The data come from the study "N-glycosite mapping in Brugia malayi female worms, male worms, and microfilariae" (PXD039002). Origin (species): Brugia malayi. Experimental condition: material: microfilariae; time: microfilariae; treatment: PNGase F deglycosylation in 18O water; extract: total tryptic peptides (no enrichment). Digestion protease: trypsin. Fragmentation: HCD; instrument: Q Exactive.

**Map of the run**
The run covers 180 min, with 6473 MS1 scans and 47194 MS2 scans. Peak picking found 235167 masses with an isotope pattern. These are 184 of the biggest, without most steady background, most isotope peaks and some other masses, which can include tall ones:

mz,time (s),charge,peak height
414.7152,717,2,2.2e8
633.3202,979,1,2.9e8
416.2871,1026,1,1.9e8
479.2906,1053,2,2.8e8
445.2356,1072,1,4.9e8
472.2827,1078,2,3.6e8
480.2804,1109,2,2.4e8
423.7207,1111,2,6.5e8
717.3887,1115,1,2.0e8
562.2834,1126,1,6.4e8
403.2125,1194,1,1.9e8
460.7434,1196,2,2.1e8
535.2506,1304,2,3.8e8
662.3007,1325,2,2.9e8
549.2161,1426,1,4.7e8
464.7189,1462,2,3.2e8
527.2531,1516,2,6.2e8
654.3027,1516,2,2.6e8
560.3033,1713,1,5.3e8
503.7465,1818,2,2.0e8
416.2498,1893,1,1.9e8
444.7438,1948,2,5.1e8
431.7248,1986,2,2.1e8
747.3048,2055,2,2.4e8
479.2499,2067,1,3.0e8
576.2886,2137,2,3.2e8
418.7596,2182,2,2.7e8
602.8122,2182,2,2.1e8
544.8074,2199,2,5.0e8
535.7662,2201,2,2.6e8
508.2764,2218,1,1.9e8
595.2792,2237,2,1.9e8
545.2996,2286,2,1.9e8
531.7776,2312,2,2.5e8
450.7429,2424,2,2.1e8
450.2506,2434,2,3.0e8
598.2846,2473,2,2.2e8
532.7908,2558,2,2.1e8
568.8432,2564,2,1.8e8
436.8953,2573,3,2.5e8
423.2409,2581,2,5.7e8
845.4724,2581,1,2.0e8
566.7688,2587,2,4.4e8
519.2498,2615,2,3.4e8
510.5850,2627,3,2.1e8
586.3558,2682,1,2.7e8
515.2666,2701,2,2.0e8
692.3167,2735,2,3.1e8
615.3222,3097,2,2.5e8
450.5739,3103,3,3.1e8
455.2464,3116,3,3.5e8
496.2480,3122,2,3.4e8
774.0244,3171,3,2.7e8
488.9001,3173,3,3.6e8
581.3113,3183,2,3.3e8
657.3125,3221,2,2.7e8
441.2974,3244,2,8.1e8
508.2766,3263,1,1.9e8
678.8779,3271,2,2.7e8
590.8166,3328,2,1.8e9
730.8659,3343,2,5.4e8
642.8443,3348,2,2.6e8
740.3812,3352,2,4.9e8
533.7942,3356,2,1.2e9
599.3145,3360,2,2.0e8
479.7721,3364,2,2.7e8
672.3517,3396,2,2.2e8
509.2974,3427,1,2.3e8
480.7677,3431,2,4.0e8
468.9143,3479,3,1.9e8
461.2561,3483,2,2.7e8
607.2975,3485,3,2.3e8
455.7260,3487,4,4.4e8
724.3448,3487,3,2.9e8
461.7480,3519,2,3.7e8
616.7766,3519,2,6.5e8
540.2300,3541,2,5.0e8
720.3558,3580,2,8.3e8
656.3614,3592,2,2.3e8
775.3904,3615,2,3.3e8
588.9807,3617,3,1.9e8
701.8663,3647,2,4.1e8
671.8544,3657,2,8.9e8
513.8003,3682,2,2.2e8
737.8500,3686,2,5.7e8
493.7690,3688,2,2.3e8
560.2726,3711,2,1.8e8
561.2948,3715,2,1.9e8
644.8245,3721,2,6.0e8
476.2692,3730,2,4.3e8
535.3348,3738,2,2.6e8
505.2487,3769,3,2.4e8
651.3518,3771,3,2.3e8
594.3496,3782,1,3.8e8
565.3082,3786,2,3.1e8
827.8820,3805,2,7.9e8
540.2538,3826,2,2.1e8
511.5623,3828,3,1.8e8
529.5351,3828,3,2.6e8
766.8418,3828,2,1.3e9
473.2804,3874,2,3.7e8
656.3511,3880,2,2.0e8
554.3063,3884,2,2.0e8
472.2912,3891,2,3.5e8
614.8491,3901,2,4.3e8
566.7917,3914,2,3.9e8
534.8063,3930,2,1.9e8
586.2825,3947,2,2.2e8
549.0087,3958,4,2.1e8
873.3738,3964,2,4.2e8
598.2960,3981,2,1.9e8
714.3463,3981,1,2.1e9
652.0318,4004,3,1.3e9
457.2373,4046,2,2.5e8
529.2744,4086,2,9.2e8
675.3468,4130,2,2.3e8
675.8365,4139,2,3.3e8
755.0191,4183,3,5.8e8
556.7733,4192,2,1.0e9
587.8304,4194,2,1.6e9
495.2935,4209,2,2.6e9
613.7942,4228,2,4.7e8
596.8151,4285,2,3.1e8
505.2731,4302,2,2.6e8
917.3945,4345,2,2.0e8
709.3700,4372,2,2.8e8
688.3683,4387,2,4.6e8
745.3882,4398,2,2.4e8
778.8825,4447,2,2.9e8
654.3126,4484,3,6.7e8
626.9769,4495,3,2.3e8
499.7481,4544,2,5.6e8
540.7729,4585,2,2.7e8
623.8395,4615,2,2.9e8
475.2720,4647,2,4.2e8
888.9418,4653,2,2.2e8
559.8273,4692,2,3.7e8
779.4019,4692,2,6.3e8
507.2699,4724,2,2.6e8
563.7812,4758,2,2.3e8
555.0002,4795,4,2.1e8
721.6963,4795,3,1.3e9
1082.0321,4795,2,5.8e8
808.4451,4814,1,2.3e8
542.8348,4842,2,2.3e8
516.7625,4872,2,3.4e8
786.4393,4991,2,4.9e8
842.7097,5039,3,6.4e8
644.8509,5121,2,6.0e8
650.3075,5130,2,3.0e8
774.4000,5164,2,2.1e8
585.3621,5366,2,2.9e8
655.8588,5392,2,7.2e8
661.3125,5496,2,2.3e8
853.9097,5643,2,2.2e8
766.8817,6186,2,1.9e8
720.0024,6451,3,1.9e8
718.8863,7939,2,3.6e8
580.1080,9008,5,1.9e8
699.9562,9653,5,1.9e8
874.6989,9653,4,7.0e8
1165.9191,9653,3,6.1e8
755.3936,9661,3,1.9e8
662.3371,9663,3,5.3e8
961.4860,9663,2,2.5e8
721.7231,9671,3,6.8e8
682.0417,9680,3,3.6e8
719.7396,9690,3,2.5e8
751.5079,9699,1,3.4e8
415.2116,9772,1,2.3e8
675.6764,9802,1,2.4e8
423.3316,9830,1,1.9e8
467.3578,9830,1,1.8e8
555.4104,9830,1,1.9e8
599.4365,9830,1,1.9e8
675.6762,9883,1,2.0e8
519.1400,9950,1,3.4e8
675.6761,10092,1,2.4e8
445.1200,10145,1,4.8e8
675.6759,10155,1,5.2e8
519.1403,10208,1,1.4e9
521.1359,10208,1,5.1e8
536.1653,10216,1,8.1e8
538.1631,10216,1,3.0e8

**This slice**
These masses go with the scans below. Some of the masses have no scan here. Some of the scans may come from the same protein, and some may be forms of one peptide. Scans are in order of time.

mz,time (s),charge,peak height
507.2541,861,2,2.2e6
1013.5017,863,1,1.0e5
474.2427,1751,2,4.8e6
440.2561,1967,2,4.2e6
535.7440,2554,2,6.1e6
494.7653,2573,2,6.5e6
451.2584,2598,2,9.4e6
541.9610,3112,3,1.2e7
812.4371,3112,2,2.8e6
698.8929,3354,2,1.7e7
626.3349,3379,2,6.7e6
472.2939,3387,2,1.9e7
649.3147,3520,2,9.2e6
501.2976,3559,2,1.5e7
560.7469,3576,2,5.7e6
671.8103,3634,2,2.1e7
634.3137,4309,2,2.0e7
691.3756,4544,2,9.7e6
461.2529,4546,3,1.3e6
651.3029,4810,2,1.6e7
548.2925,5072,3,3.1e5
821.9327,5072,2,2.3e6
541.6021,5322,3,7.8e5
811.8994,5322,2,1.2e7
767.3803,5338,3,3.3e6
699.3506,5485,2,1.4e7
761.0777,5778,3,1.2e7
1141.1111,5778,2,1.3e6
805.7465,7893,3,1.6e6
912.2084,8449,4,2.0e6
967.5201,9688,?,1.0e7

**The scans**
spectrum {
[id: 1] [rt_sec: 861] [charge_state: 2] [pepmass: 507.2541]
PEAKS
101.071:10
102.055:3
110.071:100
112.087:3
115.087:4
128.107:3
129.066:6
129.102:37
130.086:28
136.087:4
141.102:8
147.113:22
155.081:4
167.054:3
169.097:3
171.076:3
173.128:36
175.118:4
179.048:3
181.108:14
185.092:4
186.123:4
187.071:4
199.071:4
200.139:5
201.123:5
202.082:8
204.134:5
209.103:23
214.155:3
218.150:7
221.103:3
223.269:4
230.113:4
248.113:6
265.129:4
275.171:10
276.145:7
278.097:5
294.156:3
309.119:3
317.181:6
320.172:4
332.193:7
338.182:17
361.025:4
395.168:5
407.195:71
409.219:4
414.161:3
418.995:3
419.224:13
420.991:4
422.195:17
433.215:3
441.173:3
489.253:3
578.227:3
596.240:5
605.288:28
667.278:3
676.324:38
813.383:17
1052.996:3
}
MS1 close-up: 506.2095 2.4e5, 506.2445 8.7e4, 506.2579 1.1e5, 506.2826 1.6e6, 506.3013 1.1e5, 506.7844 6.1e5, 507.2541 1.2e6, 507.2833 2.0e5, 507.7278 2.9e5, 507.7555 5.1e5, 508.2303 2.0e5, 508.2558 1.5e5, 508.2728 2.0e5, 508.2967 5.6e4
First choice: TVHAGESGGAK
Confidence: very high
Lower-ranked matches: n/a
Peak identities:
ion	m/z
int. AG-CO	101.071
imm. E	102.055
imm. H	110.071
int. AG	129.066
y1-H2O	129.102
y1-NH3	130.086
y1	147.113
a2	173.128
int. HA-CO	181.108
int. GE	187.071
y2-H2O	200.139
b2	201.123
int. SGG	202.082
int. HA	209.103
y2	218.150
y3	275.171
b3-H2O	320.172
y4	332.193
b3	338.182
int. HAGE	395.168
y9++	407.195
b4	409.219
y5	419.224
y7	605.288
y8	676.324
y9	813.383

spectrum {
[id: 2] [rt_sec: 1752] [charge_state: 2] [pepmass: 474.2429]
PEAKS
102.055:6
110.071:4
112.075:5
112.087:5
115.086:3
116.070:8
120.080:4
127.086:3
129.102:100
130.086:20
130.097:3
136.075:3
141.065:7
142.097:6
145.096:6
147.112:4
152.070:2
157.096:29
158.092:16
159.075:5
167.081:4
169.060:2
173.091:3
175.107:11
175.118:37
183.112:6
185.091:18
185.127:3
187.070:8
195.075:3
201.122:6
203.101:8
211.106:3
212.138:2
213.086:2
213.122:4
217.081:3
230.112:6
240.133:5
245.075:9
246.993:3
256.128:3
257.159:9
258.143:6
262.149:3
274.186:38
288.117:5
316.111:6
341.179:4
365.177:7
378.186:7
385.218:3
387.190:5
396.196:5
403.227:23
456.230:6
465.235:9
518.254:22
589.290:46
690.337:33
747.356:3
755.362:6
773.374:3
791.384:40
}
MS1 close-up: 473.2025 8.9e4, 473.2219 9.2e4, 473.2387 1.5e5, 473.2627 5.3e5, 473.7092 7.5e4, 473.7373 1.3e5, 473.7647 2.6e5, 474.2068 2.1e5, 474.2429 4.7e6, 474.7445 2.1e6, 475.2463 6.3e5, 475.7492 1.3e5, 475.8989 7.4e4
First choice: GVTTADEVR
Confidence: very high
Lower-ranked matches: n/a
Peak identities:
ion	m/z
imm. E	102.055
imm. R-NH3	112.087
a2	129.102
int. TA-CO	145.096
b2	157.096
y1-NH3	158.092
int. AD-CO	159.075
int. TA	173.091
int. TT-CO	175.107
y1	175.118
int. VT-H2O	183.112
int. TT-H2O	185.091
int. AD	187.070
int. VT	201.122
int. TT	203.101
int. DE-CO	217.081
b3-H2O	240.133
int. DE	245.075
y2-NH3	257.159
b3	258.143
y2	274.186
int. TAD	288.117
int. ADE	316.111
b4-H2O	341.179
y3-H2O	385.218
y7-H2O++	387.190
y7++	396.196
y3	403.227
precursor-H2O++	465.235
y4	518.254
y5	589.290
y6	690.337
y7	791.384

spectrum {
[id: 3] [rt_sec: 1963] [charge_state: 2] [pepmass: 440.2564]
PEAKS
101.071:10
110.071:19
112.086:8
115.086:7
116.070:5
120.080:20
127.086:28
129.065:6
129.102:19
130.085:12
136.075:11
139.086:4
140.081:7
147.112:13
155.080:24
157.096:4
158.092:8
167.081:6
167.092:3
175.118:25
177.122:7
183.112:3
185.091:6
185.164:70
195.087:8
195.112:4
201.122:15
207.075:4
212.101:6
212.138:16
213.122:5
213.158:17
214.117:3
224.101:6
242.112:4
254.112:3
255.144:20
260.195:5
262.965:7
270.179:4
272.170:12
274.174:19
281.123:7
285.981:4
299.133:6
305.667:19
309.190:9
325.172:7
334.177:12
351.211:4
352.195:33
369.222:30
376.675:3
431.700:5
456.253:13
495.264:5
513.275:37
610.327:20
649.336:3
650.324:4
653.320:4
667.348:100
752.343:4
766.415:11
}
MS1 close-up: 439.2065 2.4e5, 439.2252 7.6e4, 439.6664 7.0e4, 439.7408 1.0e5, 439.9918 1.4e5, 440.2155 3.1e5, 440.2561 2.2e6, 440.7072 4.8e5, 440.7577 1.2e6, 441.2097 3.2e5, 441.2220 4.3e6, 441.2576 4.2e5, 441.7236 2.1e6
First choice: IVGPGSPPR
Confidence: very high
Lower-ranked matches: n/a
Peak identities:
ion	m/z
imm. R-NH3	112.086
int. GP-CO	127.086
int. VG-CO	129.102
int. GP	155.080
int. VG	157.096
y1-NH3	158.092
int. SP-H2O	167.081
y1	175.118
int. SP	185.091
a2	185.164
int. PP	195.112
int. GPG	212.101
b2	213.158
int. PGS-H2O	224.101
int. PGS	242.112
y2-NH3	255.144
b3	270.179
y2	272.170
int. GPGS	299.133
y6++	305.667
y7-H2O++	325.172
y7++	334.177
y3-H2O	351.211
y3-NH3	352.195
y3	369.222
y4	456.253
y5-H2O	495.264
y5	513.275
y6	610.327
y7-H2O	649.336
y7-NH3	650.324
y7	667.348
y8	766.415

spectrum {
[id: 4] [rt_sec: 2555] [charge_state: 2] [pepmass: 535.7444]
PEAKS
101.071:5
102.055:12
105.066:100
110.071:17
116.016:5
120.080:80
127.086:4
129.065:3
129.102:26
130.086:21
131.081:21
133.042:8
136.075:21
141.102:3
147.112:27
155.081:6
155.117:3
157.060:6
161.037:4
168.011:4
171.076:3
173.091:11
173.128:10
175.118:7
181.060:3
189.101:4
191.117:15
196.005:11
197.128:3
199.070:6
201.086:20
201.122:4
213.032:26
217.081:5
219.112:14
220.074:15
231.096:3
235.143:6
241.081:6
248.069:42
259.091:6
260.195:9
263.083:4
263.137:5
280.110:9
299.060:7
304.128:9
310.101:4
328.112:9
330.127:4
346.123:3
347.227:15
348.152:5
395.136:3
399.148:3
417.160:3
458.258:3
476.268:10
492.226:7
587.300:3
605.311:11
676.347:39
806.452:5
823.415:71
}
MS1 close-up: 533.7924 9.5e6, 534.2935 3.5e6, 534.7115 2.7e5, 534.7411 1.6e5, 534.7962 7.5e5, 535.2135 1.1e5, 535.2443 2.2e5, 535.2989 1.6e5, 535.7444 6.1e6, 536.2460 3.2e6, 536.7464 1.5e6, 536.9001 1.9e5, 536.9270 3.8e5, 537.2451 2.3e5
First choice: SC[Carbamidomethyl]FAEESLK
Confidence: very high
Lower-ranked matches: n/a
Peak identities:
ion	m/z
imm. E	102.055
imm. F	120.080
y1-H2O	129.102
y1-NH3	130.086
imm. C(cam)	133.042
y1	147.112
int. AE-CO	173.091
int. SL-CO	173.128
int. FA-CO	191.117
int. ES-H2O	199.070
int. AE	201.086
int. SL	201.122
int. ES	217.081
int. FA	219.112
a2	220.074
int. EE-CO	231.096
int. EE-H2O	241.081
b2	248.069
int. EE	259.091
y2	260.195
int. EES-H2O	328.112
int. AEE	330.127
int. EES	346.123
y3	347.227
int. FAE	348.152
b3	395.136
int. AEES	417.160
y4-H2O	458.258
y4	476.268
y8++	492.226
y5-H2O	587.300
y5	605.311
y6	676.347
y7	823.415

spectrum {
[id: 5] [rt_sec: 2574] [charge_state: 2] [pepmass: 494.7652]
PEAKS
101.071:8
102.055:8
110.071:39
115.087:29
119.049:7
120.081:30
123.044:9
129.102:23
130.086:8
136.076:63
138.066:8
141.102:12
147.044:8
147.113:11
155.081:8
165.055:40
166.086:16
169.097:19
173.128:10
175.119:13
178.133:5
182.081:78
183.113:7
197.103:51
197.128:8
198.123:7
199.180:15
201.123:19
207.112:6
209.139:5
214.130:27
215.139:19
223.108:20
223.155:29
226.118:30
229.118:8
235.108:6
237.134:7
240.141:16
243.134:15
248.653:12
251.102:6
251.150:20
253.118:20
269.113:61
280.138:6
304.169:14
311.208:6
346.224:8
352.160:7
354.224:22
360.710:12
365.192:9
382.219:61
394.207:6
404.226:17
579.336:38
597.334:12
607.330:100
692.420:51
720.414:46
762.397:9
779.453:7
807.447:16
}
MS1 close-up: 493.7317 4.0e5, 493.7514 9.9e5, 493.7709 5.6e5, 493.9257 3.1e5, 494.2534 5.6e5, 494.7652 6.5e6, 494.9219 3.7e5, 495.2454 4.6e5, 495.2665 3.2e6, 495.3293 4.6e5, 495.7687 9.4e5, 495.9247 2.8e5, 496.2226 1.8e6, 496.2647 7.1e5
First choice: GRPAPQISY
Confidence: very high
Lower-ranked matches: n/a
Peak identities:
ion	m/z
imm. Q	101.071
imm. Y	136.076
int. PA-CO	141.102
int. PA	169.097
int. IS-CO	173.128
y1	182.081
int. IS-H2O	183.113
b2-NH3	197.103
int. PQ-CO	198.123
int. IS	201.123
b2	214.130
int. PQ	226.118
b5++	240.141
y2-H2O	251.102
y2	269.113
b6++	304.169
a4	354.224
b7++	360.710
b4-NH3	365.192
b4	382.219
int. PAPQ	394.207
b8++	404.226
a6	579.336
b6	607.330
a7	692.420
b7	720.414
a8	779.453
b8	807.447

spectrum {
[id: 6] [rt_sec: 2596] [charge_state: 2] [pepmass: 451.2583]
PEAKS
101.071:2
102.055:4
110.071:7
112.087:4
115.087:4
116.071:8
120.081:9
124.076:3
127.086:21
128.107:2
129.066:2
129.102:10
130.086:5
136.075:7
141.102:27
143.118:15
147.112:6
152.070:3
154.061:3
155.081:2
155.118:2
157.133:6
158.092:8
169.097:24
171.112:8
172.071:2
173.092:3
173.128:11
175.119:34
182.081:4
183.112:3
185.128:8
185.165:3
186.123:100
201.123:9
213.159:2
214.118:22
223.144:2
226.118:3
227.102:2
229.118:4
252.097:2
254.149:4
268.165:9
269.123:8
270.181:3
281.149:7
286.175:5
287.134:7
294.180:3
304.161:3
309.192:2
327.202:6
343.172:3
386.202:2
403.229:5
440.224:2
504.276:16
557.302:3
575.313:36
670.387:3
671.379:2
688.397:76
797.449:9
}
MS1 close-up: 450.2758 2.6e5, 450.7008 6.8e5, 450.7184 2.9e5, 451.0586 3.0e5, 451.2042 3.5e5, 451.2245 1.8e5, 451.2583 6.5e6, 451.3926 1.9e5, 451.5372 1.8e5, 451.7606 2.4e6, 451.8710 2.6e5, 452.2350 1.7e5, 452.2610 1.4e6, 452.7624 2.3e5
First choice: NVLATVER
Confidence: very high
Lower-ranked matches: n/a
Peak identities:
ion	m/z
imm. E	102.055
imm. R-NH3	112.087
int. AT-H2O	155.081
int. LA-CO	157.133
y1-NH3	158.092
int. AT	173.092
int. TV-CO	173.128
y1	175.119
int. TV-H2O	183.112
int. LA	185.128
int. VL-CO	185.165
a2	186.123
int. TV	201.123
int. VL	213.159
b2	214.118
int. VE	229.118
int. LAT-H2O	268.165
int. LAT	286.175
y2-NH3	287.134
y2	304.161
b3-H2O	309.192
b3	327.202
y3-NH3	386.202
y3	403.229
y4	504.276
y5-H2O	557.302
y5	575.313
y6-H2O	670.387
y6	688.397

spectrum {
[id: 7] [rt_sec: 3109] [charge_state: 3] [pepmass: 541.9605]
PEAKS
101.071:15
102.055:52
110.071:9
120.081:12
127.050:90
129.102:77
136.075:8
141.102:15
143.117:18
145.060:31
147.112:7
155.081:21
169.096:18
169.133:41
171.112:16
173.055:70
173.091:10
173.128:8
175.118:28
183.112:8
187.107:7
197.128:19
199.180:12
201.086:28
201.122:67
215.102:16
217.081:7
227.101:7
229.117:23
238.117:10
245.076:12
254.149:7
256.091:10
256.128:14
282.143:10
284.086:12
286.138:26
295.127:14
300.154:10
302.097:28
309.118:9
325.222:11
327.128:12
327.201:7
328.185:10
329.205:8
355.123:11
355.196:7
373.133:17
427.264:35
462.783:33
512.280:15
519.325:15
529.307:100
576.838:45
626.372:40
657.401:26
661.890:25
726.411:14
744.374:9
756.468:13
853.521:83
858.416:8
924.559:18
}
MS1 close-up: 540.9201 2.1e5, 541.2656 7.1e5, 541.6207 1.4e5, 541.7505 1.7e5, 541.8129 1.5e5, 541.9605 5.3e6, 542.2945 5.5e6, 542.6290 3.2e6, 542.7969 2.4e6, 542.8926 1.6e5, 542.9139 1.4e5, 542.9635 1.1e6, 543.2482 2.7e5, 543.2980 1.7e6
First choice: GDEAVDIAPVKPGTVR
Confidence: very high
Lower-ranked matches: n/a
Peak identities:
ion	m/z
imm. E	102.055
int. AP-CO	141.102
int. AV-CO	143.117
a2	145.060
int. PG	155.081
int. AP	169.096
int. PV-CO	169.133
int. AV	171.112
b2	173.055
int. EA-CO	173.091
int. TV-CO	173.128
y1	175.118
int. TV-H2O	183.112
int. VD-CO	187.107
int. PV	197.128
int. EA	201.086
int. TV	201.122
int. VD	215.102
int. DE-CO	217.081
int. DI	229.117
int. PGT-H2O	238.117
int. DE	245.076
int. PGT	256.128
int. EAV-H2O	282.143
b3-H2O	284.086
int. AVD	286.138
int. EAV	300.154
b3	302.097
int. PVK	325.222
int. VDI	328.185
y6++	329.205
b4-H2O	355.123
int. PGTV	355.196
b4	373.133
y8++	427.264
y9++	462.783
y5-NH3	512.280
y10++	519.325
y5	529.307
y11++	576.838
y12++	626.372
y6	657.401
y13++	661.890
y14++	726.411
y7	756.468
y8	853.521
y9	924.559

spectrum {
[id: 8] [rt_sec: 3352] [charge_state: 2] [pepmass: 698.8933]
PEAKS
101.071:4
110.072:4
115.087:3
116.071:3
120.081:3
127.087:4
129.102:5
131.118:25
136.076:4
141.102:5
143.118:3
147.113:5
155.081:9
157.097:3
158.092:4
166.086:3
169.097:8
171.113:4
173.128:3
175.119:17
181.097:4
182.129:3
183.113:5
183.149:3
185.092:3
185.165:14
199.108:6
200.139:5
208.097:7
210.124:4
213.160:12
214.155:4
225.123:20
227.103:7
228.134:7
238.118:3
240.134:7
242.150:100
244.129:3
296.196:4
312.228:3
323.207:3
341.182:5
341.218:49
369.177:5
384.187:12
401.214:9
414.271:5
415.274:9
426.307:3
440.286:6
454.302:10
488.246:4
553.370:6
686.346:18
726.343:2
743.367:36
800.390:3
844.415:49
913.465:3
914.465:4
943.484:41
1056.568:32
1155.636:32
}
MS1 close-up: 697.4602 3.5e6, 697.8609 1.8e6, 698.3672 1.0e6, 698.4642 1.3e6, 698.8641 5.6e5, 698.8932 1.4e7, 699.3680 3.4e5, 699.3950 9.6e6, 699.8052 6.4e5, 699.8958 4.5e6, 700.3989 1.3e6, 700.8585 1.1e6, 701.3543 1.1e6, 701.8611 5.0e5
First choice: IQVIVTGPTSPER
Confidence: very high
Lower-ranked matches: n/a
Peak identities:
ion	m/z
imm. Q	101.071
int. GP-CO	127.087
int. GP	155.081
int. SP-CO	157.097
y1-NH3	158.092
int. PT-CO	171.113
y1	175.119
int. PT-H2O	181.097
int. SP	185.092
int. VI-CO	185.165
int. PT	199.108
int. QV-CO	200.139
int. VI	213.160
a2	214.155
b2-NH3	225.123
int. PE	227.103
int. QV	228.134
b2	242.150
int. VIV	312.228
b3-H2O	323.207
b3	341.218
y3-NH3	384.187
y3	401.214
a4	426.307
int. QVIV	440.286
b4	454.302
y4	488.246
b5	553.370
y6	686.346
y7-NH3	726.343
y7	743.367
y8	844.415
y9	943.484
y10	1056.568
y11	1155.636

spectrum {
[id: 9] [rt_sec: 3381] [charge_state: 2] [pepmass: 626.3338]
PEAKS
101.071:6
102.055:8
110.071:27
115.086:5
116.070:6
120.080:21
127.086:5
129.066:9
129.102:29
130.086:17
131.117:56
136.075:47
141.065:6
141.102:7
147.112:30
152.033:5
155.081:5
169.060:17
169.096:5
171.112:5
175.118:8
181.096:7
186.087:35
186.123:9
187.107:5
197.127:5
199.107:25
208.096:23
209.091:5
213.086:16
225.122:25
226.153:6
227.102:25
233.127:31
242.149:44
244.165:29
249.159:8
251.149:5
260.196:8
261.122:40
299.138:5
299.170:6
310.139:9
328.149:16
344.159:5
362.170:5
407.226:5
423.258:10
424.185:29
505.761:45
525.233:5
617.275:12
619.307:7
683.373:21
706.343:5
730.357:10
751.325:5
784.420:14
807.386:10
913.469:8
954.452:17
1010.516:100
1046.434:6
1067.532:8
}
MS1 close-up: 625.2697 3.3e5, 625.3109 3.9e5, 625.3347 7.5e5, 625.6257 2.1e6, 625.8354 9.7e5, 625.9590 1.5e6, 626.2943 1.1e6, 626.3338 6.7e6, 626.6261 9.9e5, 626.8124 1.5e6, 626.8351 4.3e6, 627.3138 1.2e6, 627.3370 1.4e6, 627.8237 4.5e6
First choice: LQPETPYYIK
Confidence: very high
Lower-ranked matches: n/a
Peak identities:
ion	m/z
imm. Q	101.071
imm. E	102.055
y1-H2O	129.102
y1-NH3	130.086
imm. Y	136.075
y1	147.112
b2-NH3	225.122
b2	242.149
y2	260.196
int. PET-H2O	310.139
int. PET	328.149
int. TPY-H2O	344.159
int. TPY	362.170
y3	423.258
int. PYY	424.185
y8++	505.761
int. TPYY	525.233
y5	683.373
int. PETPYY	751.325
y6	784.420
y7	913.469
y8	1010.516

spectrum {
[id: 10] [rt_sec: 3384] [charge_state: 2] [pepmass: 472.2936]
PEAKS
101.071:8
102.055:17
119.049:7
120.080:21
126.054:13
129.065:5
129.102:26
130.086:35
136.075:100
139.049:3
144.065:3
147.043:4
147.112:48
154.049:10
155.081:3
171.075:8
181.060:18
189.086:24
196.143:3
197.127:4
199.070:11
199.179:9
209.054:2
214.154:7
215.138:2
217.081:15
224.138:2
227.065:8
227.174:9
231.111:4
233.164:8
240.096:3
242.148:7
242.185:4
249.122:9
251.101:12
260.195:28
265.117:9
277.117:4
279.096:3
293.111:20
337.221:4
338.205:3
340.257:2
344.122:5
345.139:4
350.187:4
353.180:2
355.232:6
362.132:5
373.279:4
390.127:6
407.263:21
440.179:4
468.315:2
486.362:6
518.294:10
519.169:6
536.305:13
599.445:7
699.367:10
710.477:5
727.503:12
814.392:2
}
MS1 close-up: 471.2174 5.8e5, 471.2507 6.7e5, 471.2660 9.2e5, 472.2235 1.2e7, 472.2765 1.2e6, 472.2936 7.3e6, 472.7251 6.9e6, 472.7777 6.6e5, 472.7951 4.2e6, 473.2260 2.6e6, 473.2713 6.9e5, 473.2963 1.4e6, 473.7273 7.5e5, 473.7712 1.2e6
First choice: SEQILIIK
Confidence: very high
Lower-ranked matches: n/a
Peak identities:
ion	m/z
imm. Q	101.071
imm. E	102.055
y1-H2O	129.102
y1-NH3	130.086
y1	147.112
a2	189.086
b2-H2O	199.070
b2	217.081
y2-H2O	242.185
y2	260.195
int. ILI	340.257
b3	345.139
int. QIL	355.232
y3	373.279
int. QILI	468.315
y4	486.362
y5	599.445
y6-NH3	710.477
y6	727.503
Probably mixed in: EDYEFLK (2+, m/z 472.22): y3 407.263, y4 536.305, y5 699.367, y6 814.392

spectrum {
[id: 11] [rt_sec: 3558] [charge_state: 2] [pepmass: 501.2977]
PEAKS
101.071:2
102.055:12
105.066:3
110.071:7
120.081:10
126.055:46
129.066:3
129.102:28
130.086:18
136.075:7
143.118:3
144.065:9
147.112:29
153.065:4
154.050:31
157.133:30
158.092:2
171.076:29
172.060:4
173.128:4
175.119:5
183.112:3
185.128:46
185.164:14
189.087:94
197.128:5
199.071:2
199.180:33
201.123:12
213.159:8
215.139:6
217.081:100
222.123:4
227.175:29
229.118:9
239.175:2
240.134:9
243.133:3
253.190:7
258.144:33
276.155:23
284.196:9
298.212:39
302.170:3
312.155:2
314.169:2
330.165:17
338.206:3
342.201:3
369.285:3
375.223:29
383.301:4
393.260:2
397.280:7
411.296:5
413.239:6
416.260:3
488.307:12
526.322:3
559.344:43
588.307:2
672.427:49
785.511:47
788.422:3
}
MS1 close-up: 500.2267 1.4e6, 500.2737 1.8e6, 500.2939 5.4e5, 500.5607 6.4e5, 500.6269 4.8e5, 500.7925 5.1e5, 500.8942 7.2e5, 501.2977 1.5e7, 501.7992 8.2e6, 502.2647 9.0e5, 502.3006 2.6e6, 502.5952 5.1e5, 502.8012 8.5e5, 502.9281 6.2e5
First choice: SEIIAIVEK
Confidence: very high
Lower-ranked matches: n/a
Peak identities:
ion	m/z
imm. E	102.055
y1-H2O	129.102
y1-NH3	130.086
y1	147.112
int. IA-CO	157.133
int. IA	185.128
int. IV-CO	185.164
a2	189.087
b2-H2O	199.071
int. II-CO	199.180
int. VE-CO	201.123
int. IV	213.159
int. EI-CO	215.139
b2	217.081
int. II	227.175
int. VE	229.118
int. EI	243.133
y2-H2O	258.144
y2	276.155
int. AIV	284.196
int. IIA	298.212
a3	302.170
b3-H2O	312.155
b3	330.165
int. IVE	342.201
y3	375.223
y7++	393.260
int. IAIV	397.280
int. IIAI	411.296
int. AIVE	413.239
y4	488.307
y5	559.344
y6	672.427
y7	785.511

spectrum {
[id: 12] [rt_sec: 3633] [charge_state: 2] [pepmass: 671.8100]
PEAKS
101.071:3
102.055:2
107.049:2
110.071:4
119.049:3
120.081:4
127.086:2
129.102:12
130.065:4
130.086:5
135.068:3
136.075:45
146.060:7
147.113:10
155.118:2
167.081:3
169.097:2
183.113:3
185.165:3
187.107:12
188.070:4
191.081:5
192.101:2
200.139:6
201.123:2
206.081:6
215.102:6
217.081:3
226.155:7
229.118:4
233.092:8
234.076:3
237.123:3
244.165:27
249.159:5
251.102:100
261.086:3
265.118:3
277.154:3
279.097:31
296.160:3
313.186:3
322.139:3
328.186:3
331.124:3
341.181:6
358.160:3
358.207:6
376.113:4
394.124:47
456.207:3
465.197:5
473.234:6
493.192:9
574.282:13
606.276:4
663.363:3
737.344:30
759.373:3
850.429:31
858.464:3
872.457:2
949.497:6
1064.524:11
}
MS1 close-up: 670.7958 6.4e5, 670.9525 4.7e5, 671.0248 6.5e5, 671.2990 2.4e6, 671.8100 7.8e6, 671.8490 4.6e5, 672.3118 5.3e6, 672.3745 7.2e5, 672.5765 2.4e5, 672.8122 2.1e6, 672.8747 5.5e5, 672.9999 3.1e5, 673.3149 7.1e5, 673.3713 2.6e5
First choice: DYDVLYTDNPK
Confidence: very high
Lower-ranked matches: n/a
Peak identities:
ion	m/z
y1-H2O	129.102
y1-NH3	130.086
imm. Y	136.075
y1	147.113
int. DV-CO	187.107
int. DV	215.102
int. TD	217.081
y2-H2O	226.155
int. YT-CO	237.123
y2	244.165
int. LY-CO	249.159
a2	251.102
b2-H2O	261.086
int. YT	265.118
int. LY	277.154
b2	279.097
int. DVL	328.186
int. TDN	331.124
y3-NH3	341.181
y3	358.207
b3-H2O	376.113
b3	394.124
y4-NH3	456.207
a4	465.197
y4	473.234
b4	493.192
y5	574.282
b5	606.276
y6	737.344
y7	850.429
y8	949.497
y9	1064.524

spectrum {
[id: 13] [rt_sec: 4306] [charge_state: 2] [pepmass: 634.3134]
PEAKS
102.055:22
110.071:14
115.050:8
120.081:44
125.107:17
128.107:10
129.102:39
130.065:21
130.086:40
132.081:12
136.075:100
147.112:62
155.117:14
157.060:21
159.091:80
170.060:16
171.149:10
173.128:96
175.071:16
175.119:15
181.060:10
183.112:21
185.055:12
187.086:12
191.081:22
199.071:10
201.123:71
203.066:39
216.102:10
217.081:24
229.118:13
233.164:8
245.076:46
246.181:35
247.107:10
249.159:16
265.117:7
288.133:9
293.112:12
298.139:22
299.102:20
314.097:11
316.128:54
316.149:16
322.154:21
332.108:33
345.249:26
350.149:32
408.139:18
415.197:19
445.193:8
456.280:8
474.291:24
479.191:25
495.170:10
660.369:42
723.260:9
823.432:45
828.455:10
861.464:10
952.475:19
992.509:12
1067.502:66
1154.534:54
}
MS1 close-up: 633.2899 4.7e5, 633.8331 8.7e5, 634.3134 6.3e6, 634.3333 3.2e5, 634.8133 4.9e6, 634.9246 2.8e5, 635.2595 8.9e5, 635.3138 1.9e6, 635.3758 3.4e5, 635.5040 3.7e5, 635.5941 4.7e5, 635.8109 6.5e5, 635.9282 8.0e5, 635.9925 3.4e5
First choice: LSDEYWEVVK
Confidence: very high
Lower-ranked matches: n/a
Peak identities:
ion	m/z
imm. E	102.055
y1-H2O	129.102
y1-NH3	130.086
imm. Y	136.075
y1	147.112
imm. W	159.091
a2	173.128
int. SD-CO	175.071
b2-H2O	183.112
int. SD-H2O	185.055
b2	201.123
int. SD	203.066
int. DE-CO	217.081
int. EV	229.118
int. DE	245.076
y2	246.181
int. EY-CO	265.117
int. WE-CO	288.133
int. EY	293.112
b3-H2O	298.139
int. SDE-H2O	314.097
int. WE	316.128
b3	316.149
int. YW-CO	322.154
int. SDE	332.108
y3	345.249
int. YW	350.149
int. DEY	408.139
int. WEV	415.197
b4	445.193
y4-H2O	456.280
y4	474.291
int. EYW	479.191
int. SDEY	495.170
y5	660.369
y6	823.432
y7	952.475
y8	1067.502
y9	1154.534

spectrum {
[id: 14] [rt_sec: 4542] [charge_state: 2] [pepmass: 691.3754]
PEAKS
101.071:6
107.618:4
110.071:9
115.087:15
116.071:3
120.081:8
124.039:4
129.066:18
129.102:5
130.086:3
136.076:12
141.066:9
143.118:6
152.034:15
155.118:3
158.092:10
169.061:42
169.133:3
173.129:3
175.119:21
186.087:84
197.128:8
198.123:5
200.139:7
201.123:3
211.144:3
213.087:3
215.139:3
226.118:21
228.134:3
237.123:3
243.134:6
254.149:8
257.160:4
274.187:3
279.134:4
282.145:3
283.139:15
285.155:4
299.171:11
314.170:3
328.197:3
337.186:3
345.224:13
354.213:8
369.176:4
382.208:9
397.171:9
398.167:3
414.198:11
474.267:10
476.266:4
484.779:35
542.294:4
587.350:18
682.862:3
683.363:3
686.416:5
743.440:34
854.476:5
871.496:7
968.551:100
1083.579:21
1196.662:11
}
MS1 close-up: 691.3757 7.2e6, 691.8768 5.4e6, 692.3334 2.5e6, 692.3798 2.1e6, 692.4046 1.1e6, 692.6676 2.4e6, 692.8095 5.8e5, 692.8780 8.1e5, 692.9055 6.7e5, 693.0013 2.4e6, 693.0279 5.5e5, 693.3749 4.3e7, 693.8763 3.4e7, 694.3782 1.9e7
First choice: GQLDPQGVIEAVR
Confidence: very high
Lower-ranked matches: n/a
Peak identities:
ion	m/z
imm. Q	101.071
a2	158.092
b2-NH3	169.061
y1	175.119
b2	186.087
int. PQ-CO	198.123
int. DP	213.087
int. IE-CO	215.139
int. PQ	226.118
int. IE	243.134
y2-NH3	257.160
y2	274.187
b3-NH3	282.145
int. PQG	283.139
int. QGV	285.155
b3	299.171
int. IEA	314.170
y3-NH3	328.197
y3	345.224
int. PQGV	382.208
b4-NH3	397.171
int. DPQG	398.167
b4	414.198
y4	474.267
y9-NH3++	476.266
y9++	484.779
y10++	542.294
y5	587.350
precursor-NH3++	682.862
precursor-NH3++ M+1	683.363
y6	686.416
y7	743.440
y8-NH3	854.476
y8	871.496
y9	968.551
y10	1083.579
y11	1196.662

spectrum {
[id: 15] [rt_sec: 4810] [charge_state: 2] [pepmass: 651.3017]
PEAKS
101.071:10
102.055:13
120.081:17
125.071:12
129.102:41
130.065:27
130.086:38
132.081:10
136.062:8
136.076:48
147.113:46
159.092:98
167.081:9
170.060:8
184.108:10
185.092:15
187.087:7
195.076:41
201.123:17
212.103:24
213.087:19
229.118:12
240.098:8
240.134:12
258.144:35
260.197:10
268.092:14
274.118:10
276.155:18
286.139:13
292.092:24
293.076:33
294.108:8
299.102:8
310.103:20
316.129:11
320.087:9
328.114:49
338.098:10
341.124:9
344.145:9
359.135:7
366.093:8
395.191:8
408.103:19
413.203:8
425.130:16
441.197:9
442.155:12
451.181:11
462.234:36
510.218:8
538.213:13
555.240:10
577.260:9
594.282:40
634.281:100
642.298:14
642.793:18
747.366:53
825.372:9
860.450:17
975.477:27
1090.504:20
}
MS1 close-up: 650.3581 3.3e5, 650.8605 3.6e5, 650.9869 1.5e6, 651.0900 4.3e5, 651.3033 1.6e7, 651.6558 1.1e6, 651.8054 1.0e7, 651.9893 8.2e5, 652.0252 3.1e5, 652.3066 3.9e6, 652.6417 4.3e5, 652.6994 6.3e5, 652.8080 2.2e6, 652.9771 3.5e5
First choice: NPDDLLGDWEK
Confidence: very high
Lower-ranked matches: n/a
Peak identities:
ion	m/z
imm. E	102.055
y1-H2O	129.102
y1-NH3	130.086
y1	147.113
imm. W	159.092
a2	184.108
int. PD-CO	185.092
b2-NH3	195.076
int. DL-CO	201.123
b2	212.103
int. PD	213.087
int. DL	229.118
y2-H2O	258.144
y2	276.155
int. LGD	286.139
b3-NH3	310.103
int. WE	316.129
int. PDD	328.114
int. DDL	344.145
int. GDW	359.135
b4-NH3	425.130
int. PDDL	441.197
b4	442.155
y3	462.234
b5-NH3	538.213
b5	555.240
y4	577.260
y10++	594.282
y5	634.281
precursor-H2O++	642.298
precursor-NH3++	642.793
y6	747.366
y7	860.450
y8	975.477
y9	1090.504

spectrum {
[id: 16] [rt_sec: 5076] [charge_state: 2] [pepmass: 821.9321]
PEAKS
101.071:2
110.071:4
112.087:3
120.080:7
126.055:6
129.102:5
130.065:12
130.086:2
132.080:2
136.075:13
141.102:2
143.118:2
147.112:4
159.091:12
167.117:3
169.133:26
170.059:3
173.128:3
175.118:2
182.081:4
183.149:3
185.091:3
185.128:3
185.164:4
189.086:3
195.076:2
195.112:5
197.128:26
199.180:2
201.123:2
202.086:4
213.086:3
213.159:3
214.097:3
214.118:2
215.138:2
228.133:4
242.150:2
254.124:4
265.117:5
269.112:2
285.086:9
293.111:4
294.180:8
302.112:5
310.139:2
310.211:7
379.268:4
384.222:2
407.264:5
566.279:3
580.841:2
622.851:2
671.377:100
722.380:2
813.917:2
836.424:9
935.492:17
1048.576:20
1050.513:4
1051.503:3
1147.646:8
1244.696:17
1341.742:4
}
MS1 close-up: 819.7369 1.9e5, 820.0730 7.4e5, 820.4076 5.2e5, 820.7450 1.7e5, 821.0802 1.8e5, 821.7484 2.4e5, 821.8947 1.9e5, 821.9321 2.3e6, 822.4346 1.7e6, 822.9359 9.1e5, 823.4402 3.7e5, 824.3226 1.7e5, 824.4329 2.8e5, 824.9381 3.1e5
First choice: WDPPVIVNRPVTSY
Confidence: very high
Lower-ranked matches: n/a
Peak identities:
ion	m/z
imm. R-NH3	112.087
imm. Y	136.075
imm. W	159.091
int. PP-CO	167.117
int. PV-CO	169.133
int. VT-CO	173.128
y1	182.081
int. DP-CO	185.091
int. VI-CO	185.164
int. TS	189.086
int. PP	195.112
int. PV	197.128
int. VT	201.123
int. DP	213.086
int. VI	213.159
int. VN	214.118
y2	269.112
int. PPV	294.180
b2	302.112
int. DPP	310.139
int. PVI	310.211
int. PPVI	407.264
y5	566.279
y11++	622.851
y12++	671.377
y6	722.380
y7	836.424
y8	935.492
y9	1048.576
y10	1147.646
y11	1244.696
y12	1341.742

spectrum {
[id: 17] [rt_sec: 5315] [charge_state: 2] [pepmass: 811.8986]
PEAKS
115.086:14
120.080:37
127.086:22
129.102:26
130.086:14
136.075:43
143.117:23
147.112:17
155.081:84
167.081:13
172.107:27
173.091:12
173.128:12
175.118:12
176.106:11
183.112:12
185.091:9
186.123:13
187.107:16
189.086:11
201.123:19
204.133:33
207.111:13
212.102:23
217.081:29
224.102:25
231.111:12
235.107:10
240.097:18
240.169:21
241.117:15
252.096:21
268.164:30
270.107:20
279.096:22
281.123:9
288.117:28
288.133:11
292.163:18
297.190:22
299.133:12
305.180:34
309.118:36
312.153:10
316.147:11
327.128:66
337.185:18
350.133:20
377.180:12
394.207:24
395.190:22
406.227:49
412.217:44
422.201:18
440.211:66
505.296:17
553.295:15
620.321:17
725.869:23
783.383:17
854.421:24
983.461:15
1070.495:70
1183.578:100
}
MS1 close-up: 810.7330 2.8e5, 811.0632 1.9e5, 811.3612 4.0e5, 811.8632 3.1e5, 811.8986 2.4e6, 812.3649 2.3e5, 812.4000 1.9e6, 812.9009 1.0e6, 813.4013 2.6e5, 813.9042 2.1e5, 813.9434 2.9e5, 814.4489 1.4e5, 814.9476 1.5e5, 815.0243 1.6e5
First choice: DGPGIISEAYDVTTGK
Confidence: very high
Lower-ranked matches: n/a
Peak identities:
ion	m/z
int. GP-CO	127.086
y1-H2O	129.102
y1-NH3	130.086
imm. Y	136.075
y1	147.112
int. GP	155.081
int. IS-CO	173.128
int. IS-H2O	183.112
y2-H2O	186.123
y2-NH3	187.107
int. SE-CO	189.086
int. IS	201.123
y2	204.133
int. AY-CO	207.111
int. GPG	212.102
int. SE	217.081
int. AY	235.107
b3-H2O	252.096
int. PGI	268.164
b3	270.107
int. YD	279.096
int. SEA	288.117
a4	299.133
y3	305.180
b4-H2O	309.118
int. DVT	316.147
b4	327.128
int. AYD	350.133
y4	406.227
a5	412.217
b5-H2O	422.201
b5	440.211
y5	505.296
b6	553.295
y6	620.321
y14++	725.869
y7	783.383
y8	854.421
y9	983.461
y10	1070.495
y11	1183.578

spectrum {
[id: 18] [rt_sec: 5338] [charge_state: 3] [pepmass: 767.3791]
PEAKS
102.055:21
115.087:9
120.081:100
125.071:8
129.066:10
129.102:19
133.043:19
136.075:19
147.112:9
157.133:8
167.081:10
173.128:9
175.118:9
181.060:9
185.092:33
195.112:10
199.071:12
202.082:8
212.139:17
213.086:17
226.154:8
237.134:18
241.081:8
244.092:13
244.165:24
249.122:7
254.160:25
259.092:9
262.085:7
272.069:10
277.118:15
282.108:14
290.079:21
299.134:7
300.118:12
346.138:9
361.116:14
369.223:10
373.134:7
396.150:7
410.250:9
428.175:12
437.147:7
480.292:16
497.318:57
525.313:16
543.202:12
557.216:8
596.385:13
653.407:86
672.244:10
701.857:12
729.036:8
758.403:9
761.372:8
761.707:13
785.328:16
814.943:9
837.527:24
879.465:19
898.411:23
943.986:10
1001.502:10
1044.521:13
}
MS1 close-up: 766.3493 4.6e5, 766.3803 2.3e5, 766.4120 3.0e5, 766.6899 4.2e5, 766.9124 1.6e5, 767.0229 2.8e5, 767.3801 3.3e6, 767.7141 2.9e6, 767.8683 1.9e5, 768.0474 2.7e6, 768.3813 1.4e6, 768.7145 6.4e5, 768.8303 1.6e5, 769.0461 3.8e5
First choice: DPSNEELIFEC[Carbamidomethyl]EAIGVPRPK
Confidence: very high
Lower-ranked matches: n/a
Peak identities:
ion	m/z
imm. E	102.055
imm. F	120.081
y1-H2O	129.102
imm. C(cam)	133.043
y1	147.112
a2	185.092
int. SN	202.082
b2	213.086
y2-H2O	226.154
int. EE-H2O	241.081
int. NE	244.092
y2	244.165
int. FE-CO	249.122
int. PR	254.160
int. EE	259.092
int. EC[Carbamidomethyl]-CO	262.085
int. EC[Carbamidomethyl]-H2O	272.069
int. FE	277.118
b3-H2O	282.108
int. EC[Carbamidomethyl]	290.079
int. PSN	299.134
b3	300.118
int. C[Carbamidomethyl]EA	361.116
int. NEE	373.134
b4-H2O	396.150
int. GVPR	410.250
int. PSNE	428.175
int. FEC[Carbamidomethyl]	437.147
y4-NH3	480.292
y4	497.318
b5	543.202
int. PSNEE	557.216
y5	596.385
y6	653.407
b6	672.244
y12++	701.857
y19+++	729.036
y13++	758.403
precursor-H2O+++	761.372
precursor-NH3+++	761.707
b7	785.328
y14++	814.943
y8	837.527
y15++	879.465
b8	898.411
y16++	943.986
y18++	1044.521

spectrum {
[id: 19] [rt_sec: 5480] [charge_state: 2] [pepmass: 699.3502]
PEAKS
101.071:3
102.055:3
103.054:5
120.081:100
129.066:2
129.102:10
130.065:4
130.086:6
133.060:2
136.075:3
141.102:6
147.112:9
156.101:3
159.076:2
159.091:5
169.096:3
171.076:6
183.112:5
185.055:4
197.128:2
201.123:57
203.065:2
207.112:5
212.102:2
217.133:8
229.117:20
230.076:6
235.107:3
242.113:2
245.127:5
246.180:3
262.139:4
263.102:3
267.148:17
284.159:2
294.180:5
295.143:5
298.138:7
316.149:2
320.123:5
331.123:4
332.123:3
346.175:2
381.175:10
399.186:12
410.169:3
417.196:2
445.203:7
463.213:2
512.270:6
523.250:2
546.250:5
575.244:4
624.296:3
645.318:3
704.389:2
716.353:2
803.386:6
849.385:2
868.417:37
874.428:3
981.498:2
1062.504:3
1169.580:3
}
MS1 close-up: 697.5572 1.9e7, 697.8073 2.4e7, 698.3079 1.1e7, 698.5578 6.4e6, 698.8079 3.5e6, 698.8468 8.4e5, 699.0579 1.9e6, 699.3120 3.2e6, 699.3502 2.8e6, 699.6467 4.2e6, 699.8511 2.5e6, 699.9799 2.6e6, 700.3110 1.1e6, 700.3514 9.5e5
First choice: DISTIPFTNDFK
Confidence: very high
Lower-ranked matches: n/a
Peak identities:
ion	m/z
imm. F	120.081
y1-H2O	129.102
y1-NH3	130.086
y1	147.112
a2	201.123
int. PF-CO	217.133
b2	229.117
int. ND	230.076
int. DF-CO	235.107
int. PF	245.127
int. DF	263.102
y2	294.180
b3-H2O	298.138
b3	316.149
int. TND	331.123
int. PFT	346.175
b4-H2O	399.186
b4	417.196
b5-H2O	512.270
y4	523.250
int. PFTND	575.244
y5	624.296
y7	868.417
y8	981.498
y10	1169.580

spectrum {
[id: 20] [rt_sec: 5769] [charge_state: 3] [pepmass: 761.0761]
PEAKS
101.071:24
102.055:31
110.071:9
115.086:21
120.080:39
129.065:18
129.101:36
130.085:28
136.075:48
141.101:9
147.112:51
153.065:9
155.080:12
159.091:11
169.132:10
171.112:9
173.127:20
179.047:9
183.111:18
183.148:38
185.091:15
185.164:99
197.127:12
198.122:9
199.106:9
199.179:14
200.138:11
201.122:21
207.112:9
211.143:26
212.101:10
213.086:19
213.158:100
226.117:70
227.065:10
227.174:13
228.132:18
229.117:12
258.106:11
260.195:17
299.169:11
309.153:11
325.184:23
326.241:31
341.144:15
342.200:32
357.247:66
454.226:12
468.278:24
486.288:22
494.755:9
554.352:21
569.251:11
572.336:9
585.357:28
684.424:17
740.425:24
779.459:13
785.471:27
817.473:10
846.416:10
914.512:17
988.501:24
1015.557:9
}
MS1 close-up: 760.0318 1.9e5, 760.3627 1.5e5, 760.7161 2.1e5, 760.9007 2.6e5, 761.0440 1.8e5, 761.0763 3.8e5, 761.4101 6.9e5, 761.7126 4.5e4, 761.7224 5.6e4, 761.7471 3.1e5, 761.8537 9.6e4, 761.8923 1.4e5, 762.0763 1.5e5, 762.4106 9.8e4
First choice: LVILDPQVEDGSTETVVEPLK
Confidence: very high
Lower-ranked matches: n/a
Peak identities:
ion	m/z
imm. Q	101.071
imm. E	102.055
y1-H2O	129.101
y1-NH3	130.085
y1	147.112
a2	185.164
b2	213.158
y2	260.195
int. PQV	325.184
b3	326.241
int. DPQ	341.144
int. ILD	342.200
y3	357.247
int. LDPQ	454.226
y4-H2O	468.278
y4	486.288
b5	554.352
int. PQVED	569.251
y5	585.357
y6	684.424
b7	779.459
y7	785.471
y8	914.512
y9	1015.557

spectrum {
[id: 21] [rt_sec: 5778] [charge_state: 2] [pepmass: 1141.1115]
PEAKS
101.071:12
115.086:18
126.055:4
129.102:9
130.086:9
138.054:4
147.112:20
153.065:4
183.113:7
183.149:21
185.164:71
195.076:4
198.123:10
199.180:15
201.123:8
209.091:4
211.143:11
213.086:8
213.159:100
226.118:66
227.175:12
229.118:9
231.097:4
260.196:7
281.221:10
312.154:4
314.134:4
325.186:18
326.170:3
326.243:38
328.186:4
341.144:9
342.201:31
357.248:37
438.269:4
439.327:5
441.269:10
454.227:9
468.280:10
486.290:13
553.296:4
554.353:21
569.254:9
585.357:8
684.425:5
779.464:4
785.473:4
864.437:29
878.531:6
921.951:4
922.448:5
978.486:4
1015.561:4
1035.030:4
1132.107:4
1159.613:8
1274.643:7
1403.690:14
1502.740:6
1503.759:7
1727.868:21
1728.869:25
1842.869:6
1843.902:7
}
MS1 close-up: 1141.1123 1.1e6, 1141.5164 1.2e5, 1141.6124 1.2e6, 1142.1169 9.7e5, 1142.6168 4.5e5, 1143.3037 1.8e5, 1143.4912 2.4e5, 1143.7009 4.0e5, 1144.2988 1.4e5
The same neutral mass as scan 20, at another charge and at about the same time. The peaks in common include that scan's y1, y2, y3, y4, y5, y6, y7 and y9.
First choice: LVILDPQVEDGSTETVVEPLK
Confidence: very high
Lower-ranked matches: n/a
Peak identities:
ion	m/z
imm. Q	101.071
y1-H2O	129.102
y1-NH3	130.086
y1	147.112
int. TV-H2O	183.113
int. PL-CO	183.149
a2	185.164
int. PQ-CO	198.123
int. IL-CO	199.180
int. TV	201.123
int. PL	211.143
int. DP	213.086
b2	213.159
int. PQ	226.118
int. IL	227.175
int. LD	229.118
int. TE	231.097
y2	260.196
int. PQV	325.186
int. LDP	326.170
b3	326.243
int. VVE	328.186
int. DPQ	341.144
int. ILD	342.201
y3	357.248
b4	439.327
int. VILD	441.269
int. LDPQ	454.227
y4-H2O	468.280
y4	486.290
b5	554.353
int. PQVED	569.254
y5	585.357
y6	684.425
b7	779.464
y7	785.473
y16++	864.437
b8	878.531
y17++	921.951
y17++ M+1	922.448
y18++	978.486
y9	1015.561
y19++	1035.030
precursor-H2O++	1132.107
y11	1159.613
y12	1274.643
y13	1403.690
y14	1502.740
y16	1727.868
y16 M+1	1728.869

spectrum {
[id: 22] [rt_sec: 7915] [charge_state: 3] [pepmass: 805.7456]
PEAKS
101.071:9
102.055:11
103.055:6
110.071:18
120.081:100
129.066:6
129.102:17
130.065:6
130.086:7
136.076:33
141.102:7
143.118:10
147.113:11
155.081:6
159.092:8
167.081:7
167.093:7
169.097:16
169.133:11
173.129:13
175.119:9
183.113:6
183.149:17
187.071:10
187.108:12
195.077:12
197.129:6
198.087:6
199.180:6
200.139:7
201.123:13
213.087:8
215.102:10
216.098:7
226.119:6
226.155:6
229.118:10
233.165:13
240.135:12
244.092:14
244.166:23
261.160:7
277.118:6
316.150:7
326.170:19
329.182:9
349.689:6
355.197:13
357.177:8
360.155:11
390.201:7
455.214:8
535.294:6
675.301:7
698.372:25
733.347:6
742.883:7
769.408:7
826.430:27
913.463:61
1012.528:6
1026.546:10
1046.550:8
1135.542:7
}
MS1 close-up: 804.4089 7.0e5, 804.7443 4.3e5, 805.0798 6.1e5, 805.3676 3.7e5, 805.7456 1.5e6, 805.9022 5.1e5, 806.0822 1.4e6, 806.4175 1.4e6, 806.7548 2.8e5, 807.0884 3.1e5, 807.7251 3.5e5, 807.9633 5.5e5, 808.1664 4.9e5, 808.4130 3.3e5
First choice: GEGLQSDIILFETVSGAPIDEPK
Confidence: very high
Lower-ranked matches: n/a
Peak identities:
ion	m/z
imm. Q	101.071
imm. E	102.055
imm. F	120.081
int. GA	129.066
y1-H2O	129.102
y1-NH3	130.086
int. AP-CO	141.102
y1	147.113
int. AP	169.097
int. TV-CO	173.129
int. TV-H2O	183.113
b2	187.071
y3++	187.108
int. TV	201.123
a3	216.098
int. GAP	226.119
y2-H2O	226.155
int. DI	229.118
int. LF-CO	233.165
b3	244.092
y2	244.166
int. LF	261.160
int. FE	277.118
int. SDI	316.150
int. PID	326.170
a4	329.182
y6++	349.689
y3-H2O	355.197
b4	357.177
int. LFE	390.201
int. PIDE	455.214
y6	698.372
y14-H2O++	742.883
y7	769.408
y8	826.430
b9	913.463
y10	1012.528
b10	1026.546

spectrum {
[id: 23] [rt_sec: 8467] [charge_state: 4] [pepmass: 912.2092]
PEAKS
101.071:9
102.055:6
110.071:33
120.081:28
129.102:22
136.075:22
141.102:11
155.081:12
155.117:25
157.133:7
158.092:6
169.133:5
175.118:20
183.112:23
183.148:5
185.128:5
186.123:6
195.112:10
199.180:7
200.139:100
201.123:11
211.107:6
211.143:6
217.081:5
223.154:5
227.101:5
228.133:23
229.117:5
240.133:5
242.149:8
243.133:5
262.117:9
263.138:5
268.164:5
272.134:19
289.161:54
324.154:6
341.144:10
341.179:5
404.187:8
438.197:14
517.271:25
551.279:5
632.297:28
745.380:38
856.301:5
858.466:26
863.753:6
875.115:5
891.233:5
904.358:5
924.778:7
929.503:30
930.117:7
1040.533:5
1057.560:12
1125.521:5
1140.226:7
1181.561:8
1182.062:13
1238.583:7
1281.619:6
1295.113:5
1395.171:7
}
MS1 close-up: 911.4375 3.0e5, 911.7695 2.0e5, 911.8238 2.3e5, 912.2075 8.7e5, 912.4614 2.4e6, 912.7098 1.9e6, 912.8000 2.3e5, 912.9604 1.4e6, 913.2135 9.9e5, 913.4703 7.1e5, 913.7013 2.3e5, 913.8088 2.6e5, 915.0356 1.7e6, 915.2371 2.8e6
First choice: NIDGSESDQHIFNVLKPGSPPENIQAIIDLDNR
Confidence: high
Lower-ranked matches: n/a
Peak identities:
ion	m/z
imm. Q	101.071
imm. E	102.055
imm. H	110.071
imm. F	120.081
int. PG	155.081
int. AI-CO	157.133
y1-NH3	158.092
y1	175.118
int. AI	185.128
int. PP	195.112
a2	200.139
int. ID-CO	201.123
b2-NH3	211.107
int. SE	217.081
int. PE	227.101
b2	228.133
int. ID	229.117
int. IQ	242.149
int. FN	262.117
y2-NH3	272.134
y2	289.161
int. PPE	324.154
int. PEN	341.144
y3	404.187
int. PPEN	438.197
y4	517.271
int. PPENI	551.279
y5	632.297
y6	745.380
y7	858.466
b24+++	863.753
y8	929.503
b26+++	930.117
y9-NH3	1040.533
y9	1057.560
y31+++	1140.226
b22++	1181.561
b22++ M+1	1182.062
b23++	1238.583

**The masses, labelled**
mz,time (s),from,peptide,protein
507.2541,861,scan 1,TVHAGESGGAK,Adenosine deaminase (A0A4E9EUF1)
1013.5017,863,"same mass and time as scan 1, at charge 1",TVHAGESGGAK,Adenosine deaminase (A0A4E9EUF1)
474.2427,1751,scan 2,GVTTADEVR,Adenosine deaminase (A0A4E9EUF1)
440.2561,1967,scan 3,IVGPGSPPR,Bma-dig-1
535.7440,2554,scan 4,SC[Carbamidomethyl]FAEESLK,Adenosine deaminase (A0A4E9EUF1)
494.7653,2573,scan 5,GRPAPQISY,Bma-dig-1
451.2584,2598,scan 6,NVLATVER,Bma-dig-1
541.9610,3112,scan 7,GDEAVDIAPVKPGTVR,Bma-dig-1
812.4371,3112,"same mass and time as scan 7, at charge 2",GDEAVDIAPVKPGTVR,Bma-dig-1
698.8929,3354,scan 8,IQVIVTGPTSPER,Bma-dig-1
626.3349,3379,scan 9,LQPETPYYIK,Bma-dig-1
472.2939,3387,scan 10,SEQILIIK,Bma-dig-1
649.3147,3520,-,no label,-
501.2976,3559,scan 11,SEIIAIVEK,Adenosine deaminase (A0A4E9EUF1)
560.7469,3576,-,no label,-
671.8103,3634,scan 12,DYDVLYTDNPK,Bma-dig-1
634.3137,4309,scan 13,LSDEYWEVVK,Bma-dig-1
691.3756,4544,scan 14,GQLDPQGVIEAVR,Adenosine deaminase (A0A4E9EUF1)
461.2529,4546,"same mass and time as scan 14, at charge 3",GQLDPQGVIEAVR,Adenosine deaminase (A0A4E9EUF1)
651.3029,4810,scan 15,NPDDLLGDWEK,Bma-dig-1
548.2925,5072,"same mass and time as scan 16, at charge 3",WDPPVIVNRPVTSY,Bma-dig-1
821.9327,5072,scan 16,WDPPVIVNRPVTSY,Bma-dig-1
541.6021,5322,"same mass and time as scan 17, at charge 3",DGPGIISEAYDVTTGK,Bma-dig-1
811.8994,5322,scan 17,DGPGIISEAYDVTTGK,Bma-dig-1
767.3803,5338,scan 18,DPSNEELIFEC[Carbamidomethyl]EAIGVPRPK,Bma-dig-1
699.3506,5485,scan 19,DISTIPFTNDFK,Bma-dig-1
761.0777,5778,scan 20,LVILDPQVEDGSTETVVEPLK,Bma-dig-1
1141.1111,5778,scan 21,LVILDPQVEDGSTETVVEPLK,Bma-dig-1
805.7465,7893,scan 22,GEGLQSDIILFETVSGAPIDEPK,Bma-dig-1
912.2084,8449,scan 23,NIDGSESDQHIFNVLKPGSPPENIQAIIDLDNR,Bma-dig-1
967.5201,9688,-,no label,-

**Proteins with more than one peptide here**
- Scans 1, 2, 4, 11 and 14: 5 peptides of Adenosine deaminase (Bm2023, A0A4E9EUF1). These scans cover residues 48-56, 136-148, 226-236 and 348-365 of its 368 residues.
- Scans 3, 5, 6, 7, 8, 9, 10, 12, 13, 15, 16, 17, 18, 19, 20, 21, 22 and 23: 17 peptides of Uncharacterized protein (Bma-dig-1, A0A4E9F4E4). These scans cover residues 342-365, 415-428, 575-587, 613-633, 696-715, 780-800, 823-833, 863-878, 887-907, 917-925, 975-1007, 1060-1069 and 1077-1107 of its 6469 residues.